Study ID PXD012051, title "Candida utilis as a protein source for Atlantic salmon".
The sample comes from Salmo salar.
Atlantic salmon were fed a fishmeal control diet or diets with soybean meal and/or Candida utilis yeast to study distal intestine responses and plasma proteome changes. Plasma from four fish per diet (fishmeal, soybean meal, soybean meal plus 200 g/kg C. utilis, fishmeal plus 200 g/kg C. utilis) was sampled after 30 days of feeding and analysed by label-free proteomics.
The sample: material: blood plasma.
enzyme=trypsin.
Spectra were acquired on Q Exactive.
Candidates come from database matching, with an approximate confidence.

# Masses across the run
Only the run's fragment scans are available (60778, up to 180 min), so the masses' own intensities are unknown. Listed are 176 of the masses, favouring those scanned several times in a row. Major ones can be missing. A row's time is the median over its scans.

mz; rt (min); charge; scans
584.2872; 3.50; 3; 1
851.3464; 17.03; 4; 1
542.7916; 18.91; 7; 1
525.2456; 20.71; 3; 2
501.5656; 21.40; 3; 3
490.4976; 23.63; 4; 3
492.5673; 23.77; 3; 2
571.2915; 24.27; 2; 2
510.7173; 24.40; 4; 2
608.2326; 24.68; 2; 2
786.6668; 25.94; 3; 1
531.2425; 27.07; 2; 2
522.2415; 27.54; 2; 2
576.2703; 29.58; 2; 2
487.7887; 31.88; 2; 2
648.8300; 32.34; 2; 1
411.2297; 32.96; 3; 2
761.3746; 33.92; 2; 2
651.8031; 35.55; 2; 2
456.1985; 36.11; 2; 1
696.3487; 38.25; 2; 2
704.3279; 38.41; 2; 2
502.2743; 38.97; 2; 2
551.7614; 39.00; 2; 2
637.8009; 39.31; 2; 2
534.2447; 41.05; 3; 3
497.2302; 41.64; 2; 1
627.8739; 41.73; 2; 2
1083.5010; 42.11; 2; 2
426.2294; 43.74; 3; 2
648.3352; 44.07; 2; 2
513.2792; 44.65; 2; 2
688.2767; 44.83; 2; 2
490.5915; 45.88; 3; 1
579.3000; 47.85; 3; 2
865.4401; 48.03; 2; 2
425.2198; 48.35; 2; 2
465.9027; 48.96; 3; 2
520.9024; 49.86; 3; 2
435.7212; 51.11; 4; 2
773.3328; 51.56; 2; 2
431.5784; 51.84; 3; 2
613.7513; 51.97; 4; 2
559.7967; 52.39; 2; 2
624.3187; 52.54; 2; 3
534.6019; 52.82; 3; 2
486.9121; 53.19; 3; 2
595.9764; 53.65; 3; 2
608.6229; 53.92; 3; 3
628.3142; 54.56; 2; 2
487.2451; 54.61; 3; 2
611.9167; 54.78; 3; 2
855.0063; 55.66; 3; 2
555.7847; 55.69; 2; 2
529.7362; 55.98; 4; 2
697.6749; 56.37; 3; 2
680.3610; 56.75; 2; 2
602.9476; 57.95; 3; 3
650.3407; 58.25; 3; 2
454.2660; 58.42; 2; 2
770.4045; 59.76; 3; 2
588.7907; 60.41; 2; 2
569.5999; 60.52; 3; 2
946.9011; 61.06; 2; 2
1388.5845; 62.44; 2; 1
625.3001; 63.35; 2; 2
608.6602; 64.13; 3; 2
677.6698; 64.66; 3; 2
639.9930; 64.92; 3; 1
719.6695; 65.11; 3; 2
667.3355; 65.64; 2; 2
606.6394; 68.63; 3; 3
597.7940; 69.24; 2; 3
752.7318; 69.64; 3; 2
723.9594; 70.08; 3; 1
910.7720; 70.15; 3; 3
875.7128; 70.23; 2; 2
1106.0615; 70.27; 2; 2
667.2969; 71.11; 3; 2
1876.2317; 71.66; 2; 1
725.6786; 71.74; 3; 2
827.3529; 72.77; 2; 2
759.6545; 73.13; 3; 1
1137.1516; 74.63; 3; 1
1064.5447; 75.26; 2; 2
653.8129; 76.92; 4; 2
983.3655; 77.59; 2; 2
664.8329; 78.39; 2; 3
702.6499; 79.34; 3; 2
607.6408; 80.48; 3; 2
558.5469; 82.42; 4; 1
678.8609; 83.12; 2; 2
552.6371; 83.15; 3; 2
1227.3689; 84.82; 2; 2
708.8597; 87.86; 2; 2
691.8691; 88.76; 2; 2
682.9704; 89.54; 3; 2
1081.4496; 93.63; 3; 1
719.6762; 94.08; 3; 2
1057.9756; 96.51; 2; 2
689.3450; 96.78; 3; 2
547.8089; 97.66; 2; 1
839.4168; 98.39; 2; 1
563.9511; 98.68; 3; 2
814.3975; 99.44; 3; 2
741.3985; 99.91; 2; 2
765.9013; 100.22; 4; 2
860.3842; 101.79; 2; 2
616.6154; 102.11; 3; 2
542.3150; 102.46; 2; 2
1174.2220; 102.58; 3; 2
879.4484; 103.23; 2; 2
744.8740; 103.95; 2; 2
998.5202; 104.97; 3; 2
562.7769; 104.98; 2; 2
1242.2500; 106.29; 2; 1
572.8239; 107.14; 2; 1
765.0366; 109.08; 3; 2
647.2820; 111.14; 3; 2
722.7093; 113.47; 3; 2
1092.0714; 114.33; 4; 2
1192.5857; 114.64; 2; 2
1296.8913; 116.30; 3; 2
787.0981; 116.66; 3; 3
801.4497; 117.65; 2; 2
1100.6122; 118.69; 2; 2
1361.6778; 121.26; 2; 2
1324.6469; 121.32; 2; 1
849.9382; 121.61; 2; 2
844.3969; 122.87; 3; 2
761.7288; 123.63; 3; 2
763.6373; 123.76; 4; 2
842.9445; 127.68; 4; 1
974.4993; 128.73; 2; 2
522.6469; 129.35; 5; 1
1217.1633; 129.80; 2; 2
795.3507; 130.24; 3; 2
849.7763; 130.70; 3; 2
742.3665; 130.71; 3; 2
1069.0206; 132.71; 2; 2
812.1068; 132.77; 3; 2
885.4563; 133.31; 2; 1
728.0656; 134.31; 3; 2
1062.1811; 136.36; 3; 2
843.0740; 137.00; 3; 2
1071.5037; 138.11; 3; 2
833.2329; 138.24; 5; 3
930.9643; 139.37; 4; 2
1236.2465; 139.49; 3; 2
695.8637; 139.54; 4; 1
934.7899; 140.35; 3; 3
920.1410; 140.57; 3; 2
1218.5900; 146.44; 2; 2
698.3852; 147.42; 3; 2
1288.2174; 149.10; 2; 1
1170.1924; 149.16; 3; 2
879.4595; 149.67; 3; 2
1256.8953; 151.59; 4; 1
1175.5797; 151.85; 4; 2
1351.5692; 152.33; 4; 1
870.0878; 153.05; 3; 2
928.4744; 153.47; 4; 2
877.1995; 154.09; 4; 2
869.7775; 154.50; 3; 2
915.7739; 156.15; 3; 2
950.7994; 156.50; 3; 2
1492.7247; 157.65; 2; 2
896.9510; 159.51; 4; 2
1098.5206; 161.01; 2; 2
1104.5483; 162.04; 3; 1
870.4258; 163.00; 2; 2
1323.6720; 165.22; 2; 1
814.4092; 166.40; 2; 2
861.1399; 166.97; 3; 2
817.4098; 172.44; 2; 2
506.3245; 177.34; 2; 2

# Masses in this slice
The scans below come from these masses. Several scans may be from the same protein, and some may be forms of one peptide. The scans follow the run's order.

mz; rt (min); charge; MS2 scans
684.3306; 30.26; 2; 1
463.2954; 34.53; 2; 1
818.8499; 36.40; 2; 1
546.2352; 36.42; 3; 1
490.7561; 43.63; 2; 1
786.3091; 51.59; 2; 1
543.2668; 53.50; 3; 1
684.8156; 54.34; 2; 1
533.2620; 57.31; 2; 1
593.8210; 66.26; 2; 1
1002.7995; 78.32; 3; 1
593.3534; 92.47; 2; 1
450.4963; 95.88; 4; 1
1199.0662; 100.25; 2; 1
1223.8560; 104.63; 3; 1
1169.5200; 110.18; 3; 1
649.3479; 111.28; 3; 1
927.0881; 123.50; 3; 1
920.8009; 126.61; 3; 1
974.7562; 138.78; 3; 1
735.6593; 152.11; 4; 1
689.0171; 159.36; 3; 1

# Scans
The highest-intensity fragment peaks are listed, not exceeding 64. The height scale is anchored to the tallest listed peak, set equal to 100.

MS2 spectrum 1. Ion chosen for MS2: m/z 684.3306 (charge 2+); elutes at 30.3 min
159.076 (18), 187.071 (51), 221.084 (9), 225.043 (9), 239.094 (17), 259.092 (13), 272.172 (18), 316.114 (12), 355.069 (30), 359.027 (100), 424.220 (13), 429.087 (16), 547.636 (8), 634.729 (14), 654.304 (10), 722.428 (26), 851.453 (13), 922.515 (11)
Matches:
- DAEEAEGIKNYK isolated at M+1 [99%]
From: C3/C5 convertase (LOC106569366, A0A1S3LZP4)
Annotation:
y3: 424.22
y6: 722.43
y7: 851.45
y8: 922.52
b2: 187.07
b3: 316.11
a2: 159.08

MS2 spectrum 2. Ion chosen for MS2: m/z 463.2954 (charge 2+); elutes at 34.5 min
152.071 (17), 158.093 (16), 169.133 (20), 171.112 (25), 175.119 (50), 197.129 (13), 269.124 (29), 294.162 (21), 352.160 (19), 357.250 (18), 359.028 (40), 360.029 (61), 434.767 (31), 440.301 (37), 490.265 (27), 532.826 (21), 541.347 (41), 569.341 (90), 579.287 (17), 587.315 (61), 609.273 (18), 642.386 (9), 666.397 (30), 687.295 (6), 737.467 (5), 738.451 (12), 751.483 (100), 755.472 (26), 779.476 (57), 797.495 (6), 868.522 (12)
Matches:
- GLIREPLK [99%]
From: Heparin cofactor 2 (LOC106580206, A0A1S3NM66)
Annotation:
y3: 357.25
y5: 642.39
y6: 755.47
b2: 171.11
b4: 440.30
b5: 569.34
b6: 666.40
b7: 779.48
y6-H2O: 737.47
y6-NH3: 738.45
a5: 541.35
a7: 751.48

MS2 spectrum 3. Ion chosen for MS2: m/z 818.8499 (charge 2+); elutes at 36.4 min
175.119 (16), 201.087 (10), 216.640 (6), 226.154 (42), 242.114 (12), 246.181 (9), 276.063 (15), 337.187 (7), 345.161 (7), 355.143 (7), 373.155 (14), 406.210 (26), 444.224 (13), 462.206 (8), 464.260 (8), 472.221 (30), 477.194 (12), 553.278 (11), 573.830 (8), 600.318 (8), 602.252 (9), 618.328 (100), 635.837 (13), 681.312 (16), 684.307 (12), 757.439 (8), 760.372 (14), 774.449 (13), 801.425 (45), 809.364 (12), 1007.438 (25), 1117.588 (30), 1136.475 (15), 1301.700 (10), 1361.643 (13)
Matches:
- DC[Carbamidomethyl]PKEGEHMFC[Carbamidomethyl]VK [99%]
From: Complement component C6 (CO6, C0H9G0)
Annotation:
y2: 246.18
y3: 406.21
y4: 553.28
y5: 684.31
y8: 1007.44
y9: 1136.48
y11: 1361.64
y11^2+: 681.31
b2: 276.06
b8^2+: 477.19

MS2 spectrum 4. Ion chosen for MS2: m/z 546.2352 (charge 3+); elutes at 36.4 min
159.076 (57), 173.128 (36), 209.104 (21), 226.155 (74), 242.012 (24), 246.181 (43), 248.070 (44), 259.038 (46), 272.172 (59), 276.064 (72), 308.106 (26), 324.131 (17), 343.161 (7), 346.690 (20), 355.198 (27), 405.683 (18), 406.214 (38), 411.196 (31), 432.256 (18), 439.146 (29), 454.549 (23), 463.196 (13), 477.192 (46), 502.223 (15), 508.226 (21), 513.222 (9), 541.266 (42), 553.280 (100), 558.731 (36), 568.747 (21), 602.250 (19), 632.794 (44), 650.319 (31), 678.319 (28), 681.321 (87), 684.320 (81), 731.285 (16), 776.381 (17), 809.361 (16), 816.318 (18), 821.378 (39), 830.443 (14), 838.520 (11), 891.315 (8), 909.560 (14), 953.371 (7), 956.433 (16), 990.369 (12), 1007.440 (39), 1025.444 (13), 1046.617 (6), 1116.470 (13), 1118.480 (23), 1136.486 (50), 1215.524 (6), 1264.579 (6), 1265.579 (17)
The same neutral mass as scan 3, at another charge and at about the same time. The peaks in common include that scan's b8^2+, y2, y3, y4, y5, y8, y9 and y11^2+.
Matches:
- DC[Carbamidomethyl]PKEGEHMFC[Carbamidomethyl]VK [99%]
From: Complement component C6 (CO6, C0H9G0)
Annotation:
y2: 246.18
y3: 406.21
y4: 553.28
y5: 684.32
y6: 821.38
y6^2+: 411.20
y8: 1007.44
y9: 1136.49
y9^2+: 568.75
y10: 1264.58
y10^2+: 632.79
y11^2+: 681.32
y11^3+: 454.55
b2: 276.06
b7: 816.32
b8: 953.37
b8^2+: 477.19
y9-H2O: 1118.48
a2: 248.07
internal-PK: 226.16
internal-FC[Carbamidomethyl]: 308.11
internal-GEH: 324.13
internal-PKE: 355.20
internal-MFC[Carbamidomethyl]: 439.15
internal-PKEGEH: 678.32

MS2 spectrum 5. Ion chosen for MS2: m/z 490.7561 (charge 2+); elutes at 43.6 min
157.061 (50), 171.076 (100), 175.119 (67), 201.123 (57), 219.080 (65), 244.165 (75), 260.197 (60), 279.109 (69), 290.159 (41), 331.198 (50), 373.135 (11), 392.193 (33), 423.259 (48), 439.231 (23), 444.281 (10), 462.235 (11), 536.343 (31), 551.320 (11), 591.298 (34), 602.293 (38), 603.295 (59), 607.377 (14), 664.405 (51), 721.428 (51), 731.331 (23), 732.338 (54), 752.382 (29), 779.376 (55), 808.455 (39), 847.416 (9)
Matches:
- GDSGGALYLK [99%]
From: C3/C5 convertase (LOC106569366, A0A1S3LZP4)
Annotation:
y2: 260.20
y3: 423.26
y4: 536.34
y5: 607.38
y6: 664.41
y7: 721.43
y8: 808.46

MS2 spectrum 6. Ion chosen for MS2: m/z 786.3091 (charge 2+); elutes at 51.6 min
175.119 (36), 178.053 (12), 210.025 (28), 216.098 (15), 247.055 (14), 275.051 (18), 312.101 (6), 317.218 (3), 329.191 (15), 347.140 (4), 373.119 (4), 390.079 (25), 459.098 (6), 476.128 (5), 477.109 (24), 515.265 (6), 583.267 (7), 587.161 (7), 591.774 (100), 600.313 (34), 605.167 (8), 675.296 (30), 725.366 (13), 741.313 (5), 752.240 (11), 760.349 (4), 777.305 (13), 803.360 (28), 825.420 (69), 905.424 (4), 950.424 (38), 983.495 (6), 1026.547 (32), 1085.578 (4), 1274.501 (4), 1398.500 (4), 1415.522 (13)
Matches:
- C[Pyro-carbamidomethyl]MDSQFQC[Carbamidomethyl]SNRR [70%]
From: Complement factor H (LOC106599177, A0A1S3R0V0), if the peptide is right
Annotation:
y1: 175.12
y9^2+: 591.77
b2: 275.05
b3: 390.08
b4: 477.11
b5: 605.17
b6: 752.24
y4-NH3: 515.27
y5-NH3: 675.30
y6-NH3: 803.36
y7-NH3: 950.42
y9-NH3^2+: 583.27
b4-H2O: 459.10
b5-H2O: 587.16
a2: 247.06
prec-H2O^2+: 777.31
internal-SQ: 216.10

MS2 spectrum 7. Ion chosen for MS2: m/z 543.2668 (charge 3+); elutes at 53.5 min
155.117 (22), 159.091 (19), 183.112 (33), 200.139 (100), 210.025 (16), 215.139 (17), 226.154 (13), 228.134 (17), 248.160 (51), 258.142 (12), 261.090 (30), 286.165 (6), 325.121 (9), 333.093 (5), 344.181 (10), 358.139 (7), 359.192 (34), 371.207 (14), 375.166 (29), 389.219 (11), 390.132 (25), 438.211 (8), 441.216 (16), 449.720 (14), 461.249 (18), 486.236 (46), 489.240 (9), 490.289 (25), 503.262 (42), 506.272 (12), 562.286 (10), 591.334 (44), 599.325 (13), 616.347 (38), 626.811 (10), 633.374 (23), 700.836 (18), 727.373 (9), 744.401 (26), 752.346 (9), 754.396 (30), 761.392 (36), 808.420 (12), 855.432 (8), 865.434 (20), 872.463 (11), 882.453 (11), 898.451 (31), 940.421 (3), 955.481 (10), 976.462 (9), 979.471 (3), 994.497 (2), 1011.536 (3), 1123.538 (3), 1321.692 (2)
Matches:
- NLMEEIHGKDWQK [90%]
From: C3/C5 convertase (LOC106569366, A0A1S3LZP4)
Annotation:
y3: 461.25
y6: 761.39
y7: 898.45
y8: 1011.54
y8^2+: 506.27
y11^2+: 700.84
b2: 228.13
y2-NH3: 258.14
y7-NH3^2+: 441.22
a2: 200.14
internal-MEE: 390.13
internal-HGKD: 438.21
immonium W: 159.09
Likely co-fragmented peptide: KPYNLQQYTLETK (3+), giving b2 226.15, y2 248.16, b3 389.22, y4 490.29, b4 503.26, y5 591.33, b5 616.35, b6 744.40, y6 754.40, b7 872.46, y7 882.45

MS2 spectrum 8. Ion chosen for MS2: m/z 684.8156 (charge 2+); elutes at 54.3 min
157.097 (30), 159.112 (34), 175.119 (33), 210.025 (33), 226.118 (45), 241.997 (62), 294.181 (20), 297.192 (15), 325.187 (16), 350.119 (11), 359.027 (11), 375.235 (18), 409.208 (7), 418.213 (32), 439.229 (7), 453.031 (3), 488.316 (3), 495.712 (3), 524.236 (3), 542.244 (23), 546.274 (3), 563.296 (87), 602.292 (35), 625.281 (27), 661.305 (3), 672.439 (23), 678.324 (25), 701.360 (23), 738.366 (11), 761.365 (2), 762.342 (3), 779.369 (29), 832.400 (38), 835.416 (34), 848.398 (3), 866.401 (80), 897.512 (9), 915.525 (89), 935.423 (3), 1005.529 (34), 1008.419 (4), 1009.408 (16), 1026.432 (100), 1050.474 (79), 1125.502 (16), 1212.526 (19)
Matches:
- GVSVC[Carbamidomethyl]STDGMSIR [99%]
From: C3/C5 convertase (LOC106569366, A0A1S3LZP4)
Annotation:
y1: 175.12
y3: 375.24
y5: 563.30
y6: 678.32
y7: 779.37
y8: 866.40
y9: 1026.43
y10: 1125.50
y11: 1212.53
b2: 157.10
y5-NH3: 546.27
y7-H2O: 761.37
y7-NH3: 762.34
y8-H2O: 848.40
y9-H2O: 1008.42
y9-NH3: 1009.41
b3-H2O: 226.12
b4-H2O: 325.19

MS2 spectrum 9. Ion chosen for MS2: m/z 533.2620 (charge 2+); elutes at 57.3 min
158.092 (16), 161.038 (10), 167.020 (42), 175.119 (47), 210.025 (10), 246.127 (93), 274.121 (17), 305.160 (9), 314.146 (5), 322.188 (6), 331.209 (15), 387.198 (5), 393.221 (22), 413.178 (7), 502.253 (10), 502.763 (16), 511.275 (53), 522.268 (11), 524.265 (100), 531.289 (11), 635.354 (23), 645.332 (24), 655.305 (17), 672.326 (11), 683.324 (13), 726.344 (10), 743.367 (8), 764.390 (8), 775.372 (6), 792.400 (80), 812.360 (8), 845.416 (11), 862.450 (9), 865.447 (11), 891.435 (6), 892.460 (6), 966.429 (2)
Matches:
- C[Carbamidomethyl]IFNAEVGR [99%]
From: Complement component C6 (CO6, C0H9G0)
Annotation:
y1: 175.12
y3: 331.21
y5: 531.29
y6: 645.33
y7: 792.40
b2: 274.12
y1-NH3: 158.09
y7-NH3: 775.37
a2: 246.13

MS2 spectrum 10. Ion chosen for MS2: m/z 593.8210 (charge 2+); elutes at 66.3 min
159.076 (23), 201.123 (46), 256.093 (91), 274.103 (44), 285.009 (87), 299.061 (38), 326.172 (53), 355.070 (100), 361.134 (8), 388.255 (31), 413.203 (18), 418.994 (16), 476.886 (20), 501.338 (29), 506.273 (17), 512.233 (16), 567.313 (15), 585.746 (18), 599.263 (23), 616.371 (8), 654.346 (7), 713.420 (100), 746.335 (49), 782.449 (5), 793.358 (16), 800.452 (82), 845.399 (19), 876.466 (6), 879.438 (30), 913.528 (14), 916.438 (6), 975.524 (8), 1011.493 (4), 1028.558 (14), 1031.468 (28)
Matches:
- GTDLSPDLLQK [99%]
From: Lipocalin (LIPO, B5X6W0)
Annotation:
y3: 388.26
y4: 501.34
y5: 616.37
y6: 713.42
y7: 800.45
y8: 913.53
y9: 1028.56
b2: 159.08
b3: 274.10
y7-H2O: 782.45
y9-NH3^2+: 506.27
b3-H2O: 256.09
internal-LS: 201.12
internal-PDL: 326.17
internal-DLSP: 413.20
internal-PDLLQ: 567.31

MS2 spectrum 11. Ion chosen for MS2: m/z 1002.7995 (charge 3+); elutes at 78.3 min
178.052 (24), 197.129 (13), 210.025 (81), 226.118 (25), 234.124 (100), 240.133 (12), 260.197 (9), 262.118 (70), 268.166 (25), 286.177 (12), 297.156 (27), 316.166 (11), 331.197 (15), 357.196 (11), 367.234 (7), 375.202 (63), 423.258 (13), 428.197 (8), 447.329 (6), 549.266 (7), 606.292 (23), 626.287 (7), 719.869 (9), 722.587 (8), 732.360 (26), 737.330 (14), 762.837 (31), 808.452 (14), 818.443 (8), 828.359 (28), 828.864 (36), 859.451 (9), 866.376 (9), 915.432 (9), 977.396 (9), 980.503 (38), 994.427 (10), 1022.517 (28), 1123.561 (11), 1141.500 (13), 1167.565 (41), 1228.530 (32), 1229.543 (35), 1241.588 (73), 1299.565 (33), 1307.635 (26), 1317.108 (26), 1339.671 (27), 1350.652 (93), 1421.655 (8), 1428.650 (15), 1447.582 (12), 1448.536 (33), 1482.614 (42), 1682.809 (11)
Matches:
- NFLC[Carbamidomethyl]TGGTEDKVEDVAC[Carbamidomethyl]KGDSGGALYLK isolated at M+2 [90%]
From: C3/C5 convertase (LOC106569366, A0A1S3LZP4)
Annotation:
y2: 260.20
y3: 423.26
y8: 808.45
y10: 980.50
y13: 1339.67
y14^2+: 719.87
y16: 1682.81
b2: 262.12
b3: 375.20
b3-H2O: 357.20
a2: 234.12

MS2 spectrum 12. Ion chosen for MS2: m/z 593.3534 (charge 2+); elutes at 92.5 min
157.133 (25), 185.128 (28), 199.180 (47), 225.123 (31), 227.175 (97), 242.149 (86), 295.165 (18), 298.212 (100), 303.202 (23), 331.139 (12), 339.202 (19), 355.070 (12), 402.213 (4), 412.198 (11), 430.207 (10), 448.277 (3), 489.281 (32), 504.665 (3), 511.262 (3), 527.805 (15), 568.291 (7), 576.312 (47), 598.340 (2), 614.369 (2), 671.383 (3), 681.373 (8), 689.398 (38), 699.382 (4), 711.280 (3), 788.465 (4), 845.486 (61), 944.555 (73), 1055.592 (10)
Matches:
- IQVGVISWGVK [99%]
From: C3/C5 convertase (LOC106569366, A0A1S3LZP4)
Annotation:
y3: 303.20
y4: 489.28
y5: 576.31
y6: 689.40
y7: 788.47
y8: 845.49
y9: 944.56
b2: 242.15
y6-H2O: 671.38
y10-NH3: 1055.59
y10-H2O^2+: 527.81
b2-NH3: 225.12
internal-SWG: 331.14
internal-SWGV: 430.21

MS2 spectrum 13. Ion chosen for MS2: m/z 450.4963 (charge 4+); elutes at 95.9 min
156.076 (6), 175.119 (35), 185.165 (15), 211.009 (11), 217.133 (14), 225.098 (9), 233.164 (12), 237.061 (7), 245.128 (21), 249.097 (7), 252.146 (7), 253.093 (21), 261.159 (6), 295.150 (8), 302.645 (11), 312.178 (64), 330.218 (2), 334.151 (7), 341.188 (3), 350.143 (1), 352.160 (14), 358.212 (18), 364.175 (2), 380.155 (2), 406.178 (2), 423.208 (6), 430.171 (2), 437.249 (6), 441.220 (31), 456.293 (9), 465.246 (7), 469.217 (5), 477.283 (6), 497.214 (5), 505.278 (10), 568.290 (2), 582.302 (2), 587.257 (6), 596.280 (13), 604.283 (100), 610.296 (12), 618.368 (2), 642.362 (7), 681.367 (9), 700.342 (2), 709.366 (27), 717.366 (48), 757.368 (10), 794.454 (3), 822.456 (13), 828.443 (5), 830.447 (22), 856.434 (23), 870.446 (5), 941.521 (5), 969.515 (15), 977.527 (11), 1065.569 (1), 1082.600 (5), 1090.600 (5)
Matches:
- IVDHPFLFLIYEHR [99%]
From: Heparin cofactor 2 (LOC106580206, A0A1S3NM66)
Annotation:
y1: 175.12
y2: 312.18
y3: 441.22
y4: 604.28
y4^2+: 302.65
y5: 717.37
y6: 830.45
y7: 977.53
y8: 1090.60
b4: 465.25
b6: 709.37
b7: 822.46
b8: 969.52
b9: 1082.60
y2-NH3: 295.15
y3-H2O: 423.21
y4-NH3: 587.26
y5-NH3: 700.34
a2: 185.17
a4: 437.25
a6: 681.37
a7: 794.45
a8: 941.52
internal-PF-CO: 217.13
internal-DH-CO: 225.10
internal-FL-CO: 233.16
internal-PF: 245.13
internal-DH: 253.09
internal-FL: 261.16
internal-DHP: 350.14
internal-VDH: 352.16
internal-PFL: 358.21
internal-YEH: 430.17
internal-DHPF: 497.21
internal-PFLF: 505.28
internal-PFLFL: 618.37

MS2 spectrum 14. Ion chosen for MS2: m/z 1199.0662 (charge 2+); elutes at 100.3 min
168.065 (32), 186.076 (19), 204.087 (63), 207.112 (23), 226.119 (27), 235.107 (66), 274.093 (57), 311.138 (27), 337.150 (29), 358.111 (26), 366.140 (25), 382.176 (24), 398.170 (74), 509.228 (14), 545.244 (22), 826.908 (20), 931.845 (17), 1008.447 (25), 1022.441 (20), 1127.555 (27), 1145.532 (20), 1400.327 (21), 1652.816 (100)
Matches:
- AYYFAEPQSVDFEDKVFVDK [60%]
From: Heparin cofactor 2 (LOC106580206, A0A1S3NM66), if the peptide is right
Annotation:
y14: 1652.82
y14^2+: 826.91
b2: 235.11
b3: 398.17
b4: 545.24
a2: 207.11
internal-YFA: 382.18

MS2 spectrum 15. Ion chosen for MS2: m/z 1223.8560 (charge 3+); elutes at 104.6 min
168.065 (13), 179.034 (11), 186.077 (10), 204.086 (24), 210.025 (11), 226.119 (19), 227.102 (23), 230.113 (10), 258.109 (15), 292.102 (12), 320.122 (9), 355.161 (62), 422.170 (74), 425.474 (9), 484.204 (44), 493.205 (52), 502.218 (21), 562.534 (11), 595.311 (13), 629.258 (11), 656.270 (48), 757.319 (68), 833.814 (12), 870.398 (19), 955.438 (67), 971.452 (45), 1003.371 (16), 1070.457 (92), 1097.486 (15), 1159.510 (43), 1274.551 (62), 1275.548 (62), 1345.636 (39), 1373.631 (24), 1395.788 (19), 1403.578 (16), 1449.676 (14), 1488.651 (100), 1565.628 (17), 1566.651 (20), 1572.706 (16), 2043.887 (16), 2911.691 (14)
Matches:
- GC[Carbamidomethyl]QRPQLDN[Deamidated]GFVDPEQEMYQDGMTLTYAC[Carbamidomethyl]DK isolated at M+2 [90%]
From: Complement factor H (LOC106599177, A0A1S3R0V0)
Annotation:
y3: 422.17
y4: 493.21
y5: 656.27
y6: 757.32
y7: 870.40
y8: 971.45
y10: 1159.51
b4: 502.22
b8: 955.44
b9: 1070.46
b11: 1274.55
b12: 1373.63
b13: 1488.65
y5-NH3^2+: 320.12
b4-H2O: 484.20
b6-H2O^2+: 355.16
a12: 1345.64
internal-PQ: 226.12
internal-PE: 227.10
internal-EQ-CO: 230.11
internal-EQ: 258.11
b11 M+1: 1275.55

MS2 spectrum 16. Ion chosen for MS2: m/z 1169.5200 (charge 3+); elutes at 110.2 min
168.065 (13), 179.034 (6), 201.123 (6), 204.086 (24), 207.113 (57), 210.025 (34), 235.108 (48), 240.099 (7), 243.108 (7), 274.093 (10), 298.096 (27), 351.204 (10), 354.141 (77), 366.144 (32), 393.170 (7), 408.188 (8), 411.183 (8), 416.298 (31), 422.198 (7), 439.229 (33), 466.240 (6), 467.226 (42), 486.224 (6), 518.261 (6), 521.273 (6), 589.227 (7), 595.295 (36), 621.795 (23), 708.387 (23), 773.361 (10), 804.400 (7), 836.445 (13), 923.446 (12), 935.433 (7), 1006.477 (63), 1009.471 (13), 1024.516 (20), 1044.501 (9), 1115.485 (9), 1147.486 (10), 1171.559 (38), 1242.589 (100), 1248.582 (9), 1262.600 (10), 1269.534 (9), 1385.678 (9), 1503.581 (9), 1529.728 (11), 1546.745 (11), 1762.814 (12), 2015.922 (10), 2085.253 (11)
Matches:
- SFMMEGNADIFC[Carbamidomethyl]LSGEWTSVPTC[Carbamidomethyl]SHEDLRK isolated at M+2 [60%]
From: Complement factor H (LOC106599177, A0A1S3R0V0), if the peptide is right
Annotation:
y3: 416.30
y8: 1044.50
y10: 1242.59
y10^2+: 621.80
y13: 1529.73
b2: 235.11
b3: 366.14
a2: 207.11
internal-GNA: 243.11
internal-SHE: 354.14

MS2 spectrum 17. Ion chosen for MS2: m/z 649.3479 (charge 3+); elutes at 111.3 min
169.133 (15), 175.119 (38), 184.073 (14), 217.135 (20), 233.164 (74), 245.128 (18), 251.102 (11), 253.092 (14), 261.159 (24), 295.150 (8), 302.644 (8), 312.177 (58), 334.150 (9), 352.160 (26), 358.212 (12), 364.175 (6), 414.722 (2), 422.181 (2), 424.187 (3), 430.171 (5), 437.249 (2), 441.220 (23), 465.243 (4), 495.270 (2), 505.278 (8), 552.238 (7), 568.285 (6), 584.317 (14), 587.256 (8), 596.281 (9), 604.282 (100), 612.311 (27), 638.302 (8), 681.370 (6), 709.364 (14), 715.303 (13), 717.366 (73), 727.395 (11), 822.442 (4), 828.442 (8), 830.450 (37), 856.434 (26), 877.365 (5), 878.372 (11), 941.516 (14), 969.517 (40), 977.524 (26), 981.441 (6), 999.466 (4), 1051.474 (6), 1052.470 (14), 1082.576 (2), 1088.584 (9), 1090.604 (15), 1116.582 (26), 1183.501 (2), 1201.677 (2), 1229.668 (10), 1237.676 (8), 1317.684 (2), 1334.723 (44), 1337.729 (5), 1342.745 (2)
Relative to scan 13, this peptide measures about 147.07 Da heavier. The peaks in common include scan 13's y2, y3, y4, y4^2+, y5, y6, y7 and y8. Shifted by that mass: scan 13's b4 to 612.31 (b5 here), b6 to 856.43 (b7 here), b7 to 969.52 (b8 here), b8 to 1116.58 (b9 here), b9 to 1229.67 (b10 here).
Matches:
- FIVDHPFLFLIYEHR [99%]
From: Heparin cofactor 2 (LOC106580206, A0A1S3NM66)
Annotation:
y1: 175.12
y2: 312.18
y3: 441.22
y4: 604.28
y4^2+: 302.64
y5: 717.37
y6: 830.45
y7: 977.52
y8: 1090.60
y9: 1237.68
y10: 1334.72
b2: 261.16
b5: 612.31
b6: 709.36
b7: 856.43
b8: 969.52
b9: 1116.58
b10: 1229.67
b11: 1342.75
y2-NH3: 295.15
y4-NH3: 587.26
y10-NH3: 1317.68
y11-H2O^2+: 727.40
a2: 233.16
a5: 584.32
a6: 681.37
a7: 828.44
a8: 941.52
a9: 1088.58
a10: 1201.68
internal-PF-CO: 217.14
internal-PF: 245.13
internal-DH: 253.09
internal-VDH: 352.16
internal-PFL: 358.21
internal-YEH: 430.17
internal-IVDH: 465.24
internal-HPFL: 495.27
internal-PFLF: 505.28

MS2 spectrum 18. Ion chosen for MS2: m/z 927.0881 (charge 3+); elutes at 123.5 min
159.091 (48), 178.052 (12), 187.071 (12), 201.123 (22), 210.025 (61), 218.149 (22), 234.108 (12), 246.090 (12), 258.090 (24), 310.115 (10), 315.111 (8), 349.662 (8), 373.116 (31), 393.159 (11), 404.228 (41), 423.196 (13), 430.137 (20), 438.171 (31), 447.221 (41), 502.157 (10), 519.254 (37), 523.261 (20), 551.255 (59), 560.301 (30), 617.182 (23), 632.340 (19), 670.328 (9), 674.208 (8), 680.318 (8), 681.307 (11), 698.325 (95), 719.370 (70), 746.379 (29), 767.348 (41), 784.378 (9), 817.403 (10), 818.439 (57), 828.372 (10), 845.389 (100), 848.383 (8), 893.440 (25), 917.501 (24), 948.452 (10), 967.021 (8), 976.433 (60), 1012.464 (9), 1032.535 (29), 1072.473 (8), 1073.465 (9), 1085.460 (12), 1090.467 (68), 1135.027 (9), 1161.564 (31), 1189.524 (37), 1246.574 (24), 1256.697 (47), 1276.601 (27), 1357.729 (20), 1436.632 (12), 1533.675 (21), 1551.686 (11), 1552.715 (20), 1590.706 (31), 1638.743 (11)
Matches:
- HGDQLFFMNVGPC[Carbamidomethyl]DEDVVSLDWAK [99%]
From: Complement component C6 (CO6, C0H9G0)
Annotation:
y2: 218.15
y3: 404.23
y4: 519.25
y5: 632.34
y6: 719.37
y7: 818.44
y8: 917.50
y9: 1032.54
y10: 1161.56
y11: 1276.60
y12: 1436.63
y13: 1533.68
y13^2+: 767.35
y14: 1590.71
b3: 310.12
b4: 438.17
b5: 551.26
b6: 698.33
b6^2+: 349.66
b7: 845.39
b7^2+: 423.20
b8: 976.43
b9: 1090.47
b10: 1189.52
b11: 1246.57
y2-NH3: 201.12
b6-H2O: 680.32
b6-NH3: 681.31
b7-NH3: 828.37
b9-H2O: 1072.47
b9-NH3: 1073.47
a5: 523.26
a6: 670.33
internal-MN: 246.09
internal-PC[Carbamidomethyl]: 258.09
internal-GPC[Carbamidomethyl]: 315.11
internal-PC[Carbamidomethyl]D: 373.12
internal-FMN: 393.16
internal-GPC[Carbamidomethyl]D: 430.14
internal-PC[Carbamidomethyl]DE: 502.16
internal-PC[Carbamidomethyl]DED: 617.18
immonium W: 159.09

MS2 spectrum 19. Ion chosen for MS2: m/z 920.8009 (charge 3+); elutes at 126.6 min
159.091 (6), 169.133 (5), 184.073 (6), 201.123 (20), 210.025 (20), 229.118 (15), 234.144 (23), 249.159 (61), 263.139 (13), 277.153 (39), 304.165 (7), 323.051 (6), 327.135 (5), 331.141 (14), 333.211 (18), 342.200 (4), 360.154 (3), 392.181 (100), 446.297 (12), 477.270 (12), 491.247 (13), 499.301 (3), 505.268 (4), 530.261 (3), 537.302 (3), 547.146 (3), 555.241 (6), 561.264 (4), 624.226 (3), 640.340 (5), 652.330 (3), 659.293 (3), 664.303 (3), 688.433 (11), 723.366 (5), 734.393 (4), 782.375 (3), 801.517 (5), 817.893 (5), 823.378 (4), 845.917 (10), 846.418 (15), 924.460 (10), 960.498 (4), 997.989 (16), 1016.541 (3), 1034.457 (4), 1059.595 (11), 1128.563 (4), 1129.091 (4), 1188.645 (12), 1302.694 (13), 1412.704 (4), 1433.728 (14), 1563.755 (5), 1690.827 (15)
Matches:
- YLDIYVFGVGAEMNEEEINKLVSK [99%]
From: C3/C5 convertase (LOC106569366, A0A1S3LZP4)
Annotation:
y2: 234.14
y3: 333.21
y4: 446.30
y6: 688.43
y7: 801.52
y9: 1059.60
y10: 1188.65
y11: 1302.69
y12: 1433.73
y15: 1690.83
y15^2+: 845.92
y20^2+: 1128.56
b2: 277.15
b3: 392.18
b4: 505.27
a2: 249.16
a4: 477.27
internal-LD-CO: 201.12
internal-LD: 229.12
internal-YV: 263.14
internal-VFG: 304.17
internal-LDI: 342.20
internal-DIYV: 491.25
y15^2+ M+1: 846.42

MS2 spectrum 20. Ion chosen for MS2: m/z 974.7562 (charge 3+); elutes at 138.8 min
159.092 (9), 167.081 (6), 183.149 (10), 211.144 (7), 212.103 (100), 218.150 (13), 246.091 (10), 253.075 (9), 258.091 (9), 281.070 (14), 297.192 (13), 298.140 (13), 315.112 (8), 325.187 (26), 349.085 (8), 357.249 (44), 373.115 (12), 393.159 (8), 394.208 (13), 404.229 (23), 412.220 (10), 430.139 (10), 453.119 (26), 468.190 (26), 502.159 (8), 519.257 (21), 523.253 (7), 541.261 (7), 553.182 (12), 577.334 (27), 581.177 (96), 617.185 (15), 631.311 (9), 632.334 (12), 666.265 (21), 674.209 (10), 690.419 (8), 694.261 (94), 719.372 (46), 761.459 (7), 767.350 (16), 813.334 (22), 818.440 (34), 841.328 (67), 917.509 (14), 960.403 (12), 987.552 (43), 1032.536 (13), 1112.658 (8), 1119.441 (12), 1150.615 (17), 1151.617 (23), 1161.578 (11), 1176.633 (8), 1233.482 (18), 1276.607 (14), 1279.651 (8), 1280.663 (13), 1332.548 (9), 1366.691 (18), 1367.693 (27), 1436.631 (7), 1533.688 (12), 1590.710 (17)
Relative to scan 18, the neutral mass is about 143.00 Da heavier. Shared peaks include that scan's y8, y9, y10, y11, y12, y13, y13^2+ and y14. Moved by the same mass: that scan's b3 to 453.12 (b4 here), b4 to 581.18 (b5 here), b5 to 694.26 (b6 here), b6 to 841.33 (b7 here), b8 to 1119.44 (b9 here).
Matches:
- C[Pyro-carbamidomethyl]HGDQLFFMNVGPC[Carbamidomethyl]DEDVVSLDWAK [75%]
From: Complement component C6 (CO6, C0H9G0), if the peptide is right
Annotation:
y2: 218.15
y3: 404.23
y4: 519.26
y5: 632.33
y6: 719.37
y7: 818.44
y8: 917.51
y9: 1032.54
y10: 1161.58
y11: 1276.61
y12: 1436.63
y13: 1533.69
y13^2+: 767.35
y14: 1590.71
b2: 281.07
b4: 453.12
b5: 581.18
b6: 694.26
b7: 841.33
b9: 1119.44
b10: 1233.48
b11: 1332.55
a2: 253.08
a5: 553.18
a6: 666.27
a7: 813.33
internal-MN: 246.09
internal-PC[Carbamidomethyl]: 258.09
internal-GPC[Carbamidomethyl]: 315.11
internal-PC[Carbamidomethyl]D: 373.12
internal-FMN: 393.16
internal-GPC[Carbamidomethyl]D: 430.14
internal-PC[Carbamidomethyl]DE: 502.16
internal-PC[Carbamidomethyl]DED: 617.19
immonium W: 159.09

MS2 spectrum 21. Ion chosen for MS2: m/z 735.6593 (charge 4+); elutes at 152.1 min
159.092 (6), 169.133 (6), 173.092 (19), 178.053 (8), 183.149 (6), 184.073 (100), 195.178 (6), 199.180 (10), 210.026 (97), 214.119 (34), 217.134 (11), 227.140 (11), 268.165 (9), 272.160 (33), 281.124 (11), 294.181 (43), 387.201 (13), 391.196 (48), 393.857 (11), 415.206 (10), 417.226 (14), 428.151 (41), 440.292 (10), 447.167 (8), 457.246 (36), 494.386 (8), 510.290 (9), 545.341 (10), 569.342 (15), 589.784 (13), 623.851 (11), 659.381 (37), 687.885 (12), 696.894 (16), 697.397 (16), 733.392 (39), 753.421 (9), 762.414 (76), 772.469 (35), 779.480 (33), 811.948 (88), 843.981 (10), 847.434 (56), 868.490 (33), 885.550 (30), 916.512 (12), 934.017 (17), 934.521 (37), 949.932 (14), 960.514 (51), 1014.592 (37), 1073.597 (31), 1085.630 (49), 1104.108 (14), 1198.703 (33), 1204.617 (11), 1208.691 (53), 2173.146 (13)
Against scan 2, the neutral mass is about 2014.03 Da heavier. Recurring here: that scan's b4, b5 and b7.
Matches:
- GLIREPLKSVDPSMVLMLLNYLYFK [99%]
From: Heparin cofactor 2 (LOC106580206, A0A1S3NM66)
Annotation:
y2: 294.18
y3: 457.25
y5: 733.39
y6: 847.43
y7: 960.51
y8: 1073.60
b4: 440.29
b5: 569.34
b7: 779.48
b11: 1208.69
b13^2+: 696.89
b14^2+: 762.41
b15^2+: 811.95
b16^2+: 868.49
b17^2+: 934.02
b20^2+: 1104.11
b13-H2O^2+: 687.89
b14-H2O^2+: 753.42
internal-LNY: 391.20
b13^2+ M+1: 697.40
b17^2+ M+1: 934.52

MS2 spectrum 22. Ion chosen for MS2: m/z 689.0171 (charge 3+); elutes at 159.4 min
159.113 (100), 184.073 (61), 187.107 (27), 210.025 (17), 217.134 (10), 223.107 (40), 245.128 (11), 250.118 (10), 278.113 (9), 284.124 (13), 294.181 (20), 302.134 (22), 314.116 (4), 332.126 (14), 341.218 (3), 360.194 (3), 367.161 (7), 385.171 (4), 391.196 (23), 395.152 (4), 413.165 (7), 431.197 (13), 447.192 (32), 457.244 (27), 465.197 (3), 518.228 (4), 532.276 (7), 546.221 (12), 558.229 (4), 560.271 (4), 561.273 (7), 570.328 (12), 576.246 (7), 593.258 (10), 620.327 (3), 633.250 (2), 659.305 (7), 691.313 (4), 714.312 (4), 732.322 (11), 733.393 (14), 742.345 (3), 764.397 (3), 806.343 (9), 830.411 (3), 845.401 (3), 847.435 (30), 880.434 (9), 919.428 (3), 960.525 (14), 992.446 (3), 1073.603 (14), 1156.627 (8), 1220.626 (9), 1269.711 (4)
Relative to scan 21, the neutral mass is about 874.58 Da lighter. Shared peaks include scan 21's y2, y3, y5, y6, y7 and y8.
Matches:
- SVDPSM[Oxidation]VLM[Oxidation]LLNYLYFK [99%]
From: Heparin cofactor 2 (LOC106580206, A0A1S3NM66)
Annotation:
y2: 294.18
y3: 457.24
y4: 570.33
y5: 733.39
y6: 847.44
y7: 960.53
y8: 1073.60
y9: 1220.63
b2: 187.11
b3: 302.13
b6: 633.25
b7: 732.32
b8: 845.40
b9: 992.45
y6-NH3: 830.41
b3-H2O: 284.12
b7-H2O: 714.31
a2: 159.11
internal-NY-CO: 250.12
internal-NY: 278.11
internal-PSM[Oxidation]-H2O: 314.12
internal-PSM[Oxidation]: 332.13
internal-LLN: 341.22
internal-M[Oxidation]VL: 360.19
internal-LNY: 391.20
internal-PSM[Oxidation]V: 431.20
internal-PSM[Oxidation]VLM[Oxidation]: 691.31

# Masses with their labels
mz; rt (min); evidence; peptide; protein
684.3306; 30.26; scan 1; DAEEAEGIKNYK isolated at M+1; C3/C5 convertase (A0A1S3LZP4)
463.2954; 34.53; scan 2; GLIREPLK; Heparin cofactor 2 (A0A1S3NM66)
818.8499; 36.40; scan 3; DC[Carbamidomethyl]PKEGEHMFC[Carbamidomethyl]VK; CO6
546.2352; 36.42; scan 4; DC[Carbamidomethyl]PKEGEHMFC[Carbamidomethyl]VK; CO6
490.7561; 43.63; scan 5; GDSGGALYLK; C3/C5 convertase (A0A1S3LZP4)
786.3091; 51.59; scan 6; C[Pyro-carbamidomethyl]MDSQFQC[Carbamidomethyl]SNRR (uncertain); Complement factor H (A0A1S3R0V0), if the peptide is right
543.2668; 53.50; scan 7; NLMEEIHGKDWQK; C3/C5 convertase (A0A1S3LZP4)
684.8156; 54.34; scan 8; GVSVC[Carbamidomethyl]STDGMSIR; C3/C5 convertase (A0A1S3LZP4)
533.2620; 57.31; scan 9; C[Carbamidomethyl]IFNAEVGR; CO6
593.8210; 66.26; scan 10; GTDLSPDLLQK; LIPO
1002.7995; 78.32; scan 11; NFLC[Carbamidomethyl]TGGTEDKVEDVAC[Carbamidomethyl]KGDSGGALYLK isolated at M+2; C3/C5 convertase (A0A1S3LZP4)
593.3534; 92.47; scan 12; IQVGVISWGVK; C3/C5 convertase (A0A1S3LZP4)
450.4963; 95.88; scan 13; IVDHPFLFLIYEHR; Heparin cofactor 2 (A0A1S3NM66)
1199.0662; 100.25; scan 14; AYYFAEPQSVDFEDKVFVDK (uncertain); Heparin cofactor 2 (A0A1S3NM66), if the peptide is right
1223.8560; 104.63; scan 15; GC[Carbamidomethyl]QRPQLDN[Deamidated]GFVDPEQEMYQDGMTLTYAC[Carbamidomethyl]DK isolated at M+2; Complement factor H (A0A1S3R0V0)
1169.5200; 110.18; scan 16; SFMMEGNADIFC[Carbamidomethyl]LSGEWTSVPTC[Carbamidomethyl]SHEDLRK isolated at M+2 (uncertain); Complement factor H (A0A1S3R0V0), if the peptide is right
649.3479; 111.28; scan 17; FIVDHPFLFLIYEHR; Heparin cofactor 2 (A0A1S3NM66)
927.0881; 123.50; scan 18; HGDQLFFMNVGPC[Carbamidomethyl]DEDVVSLDWAK; CO6
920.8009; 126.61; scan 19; YLDIYVFGVGAEMNEEEINKLVSK; C3/C5 convertase (A0A1S3LZP4)
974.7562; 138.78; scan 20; C[Pyro-carbamidomethyl]HGDQLFFMNVGPC[Carbamidomethyl]DEDVVSLDWAK (uncertain); CO6, if the peptide is right
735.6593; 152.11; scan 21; GLIREPLKSVDPSMVLMLLNYLYFK; Heparin cofactor 2 (A0A1S3NM66)
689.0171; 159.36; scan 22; SVDPSM[Oxidation]VLM[Oxidation]LLNYLYFK; Heparin cofactor 2 (A0A1S3NM66)

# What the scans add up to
- Scans 1, 5, 7, 8, 11, 12 and 19: 7 peptides of C3/C5 convertase (LOC106569366, A0A1S3LZP4). These scans cover residues 23-35, 390-426, 642-653, 659-686 and 692-702 of its 753 residues.
- Scans 2, 13, 17, 21 and 22: 5 peptides of Heparin cofactor 2 (LOC106580206, A0A1S3NM66). These scans cover residues 286-310 and 483-497 of its 513 residues. Scan 14 may belong here too.
- Scans 3, 4, 9 and 18: 3 peptides of Complement component C6 (CO6, C0H9G0). These scans cover residues 806-814, 829-852 and 891-903 of its 940 residues. Scan 20 may belong here too.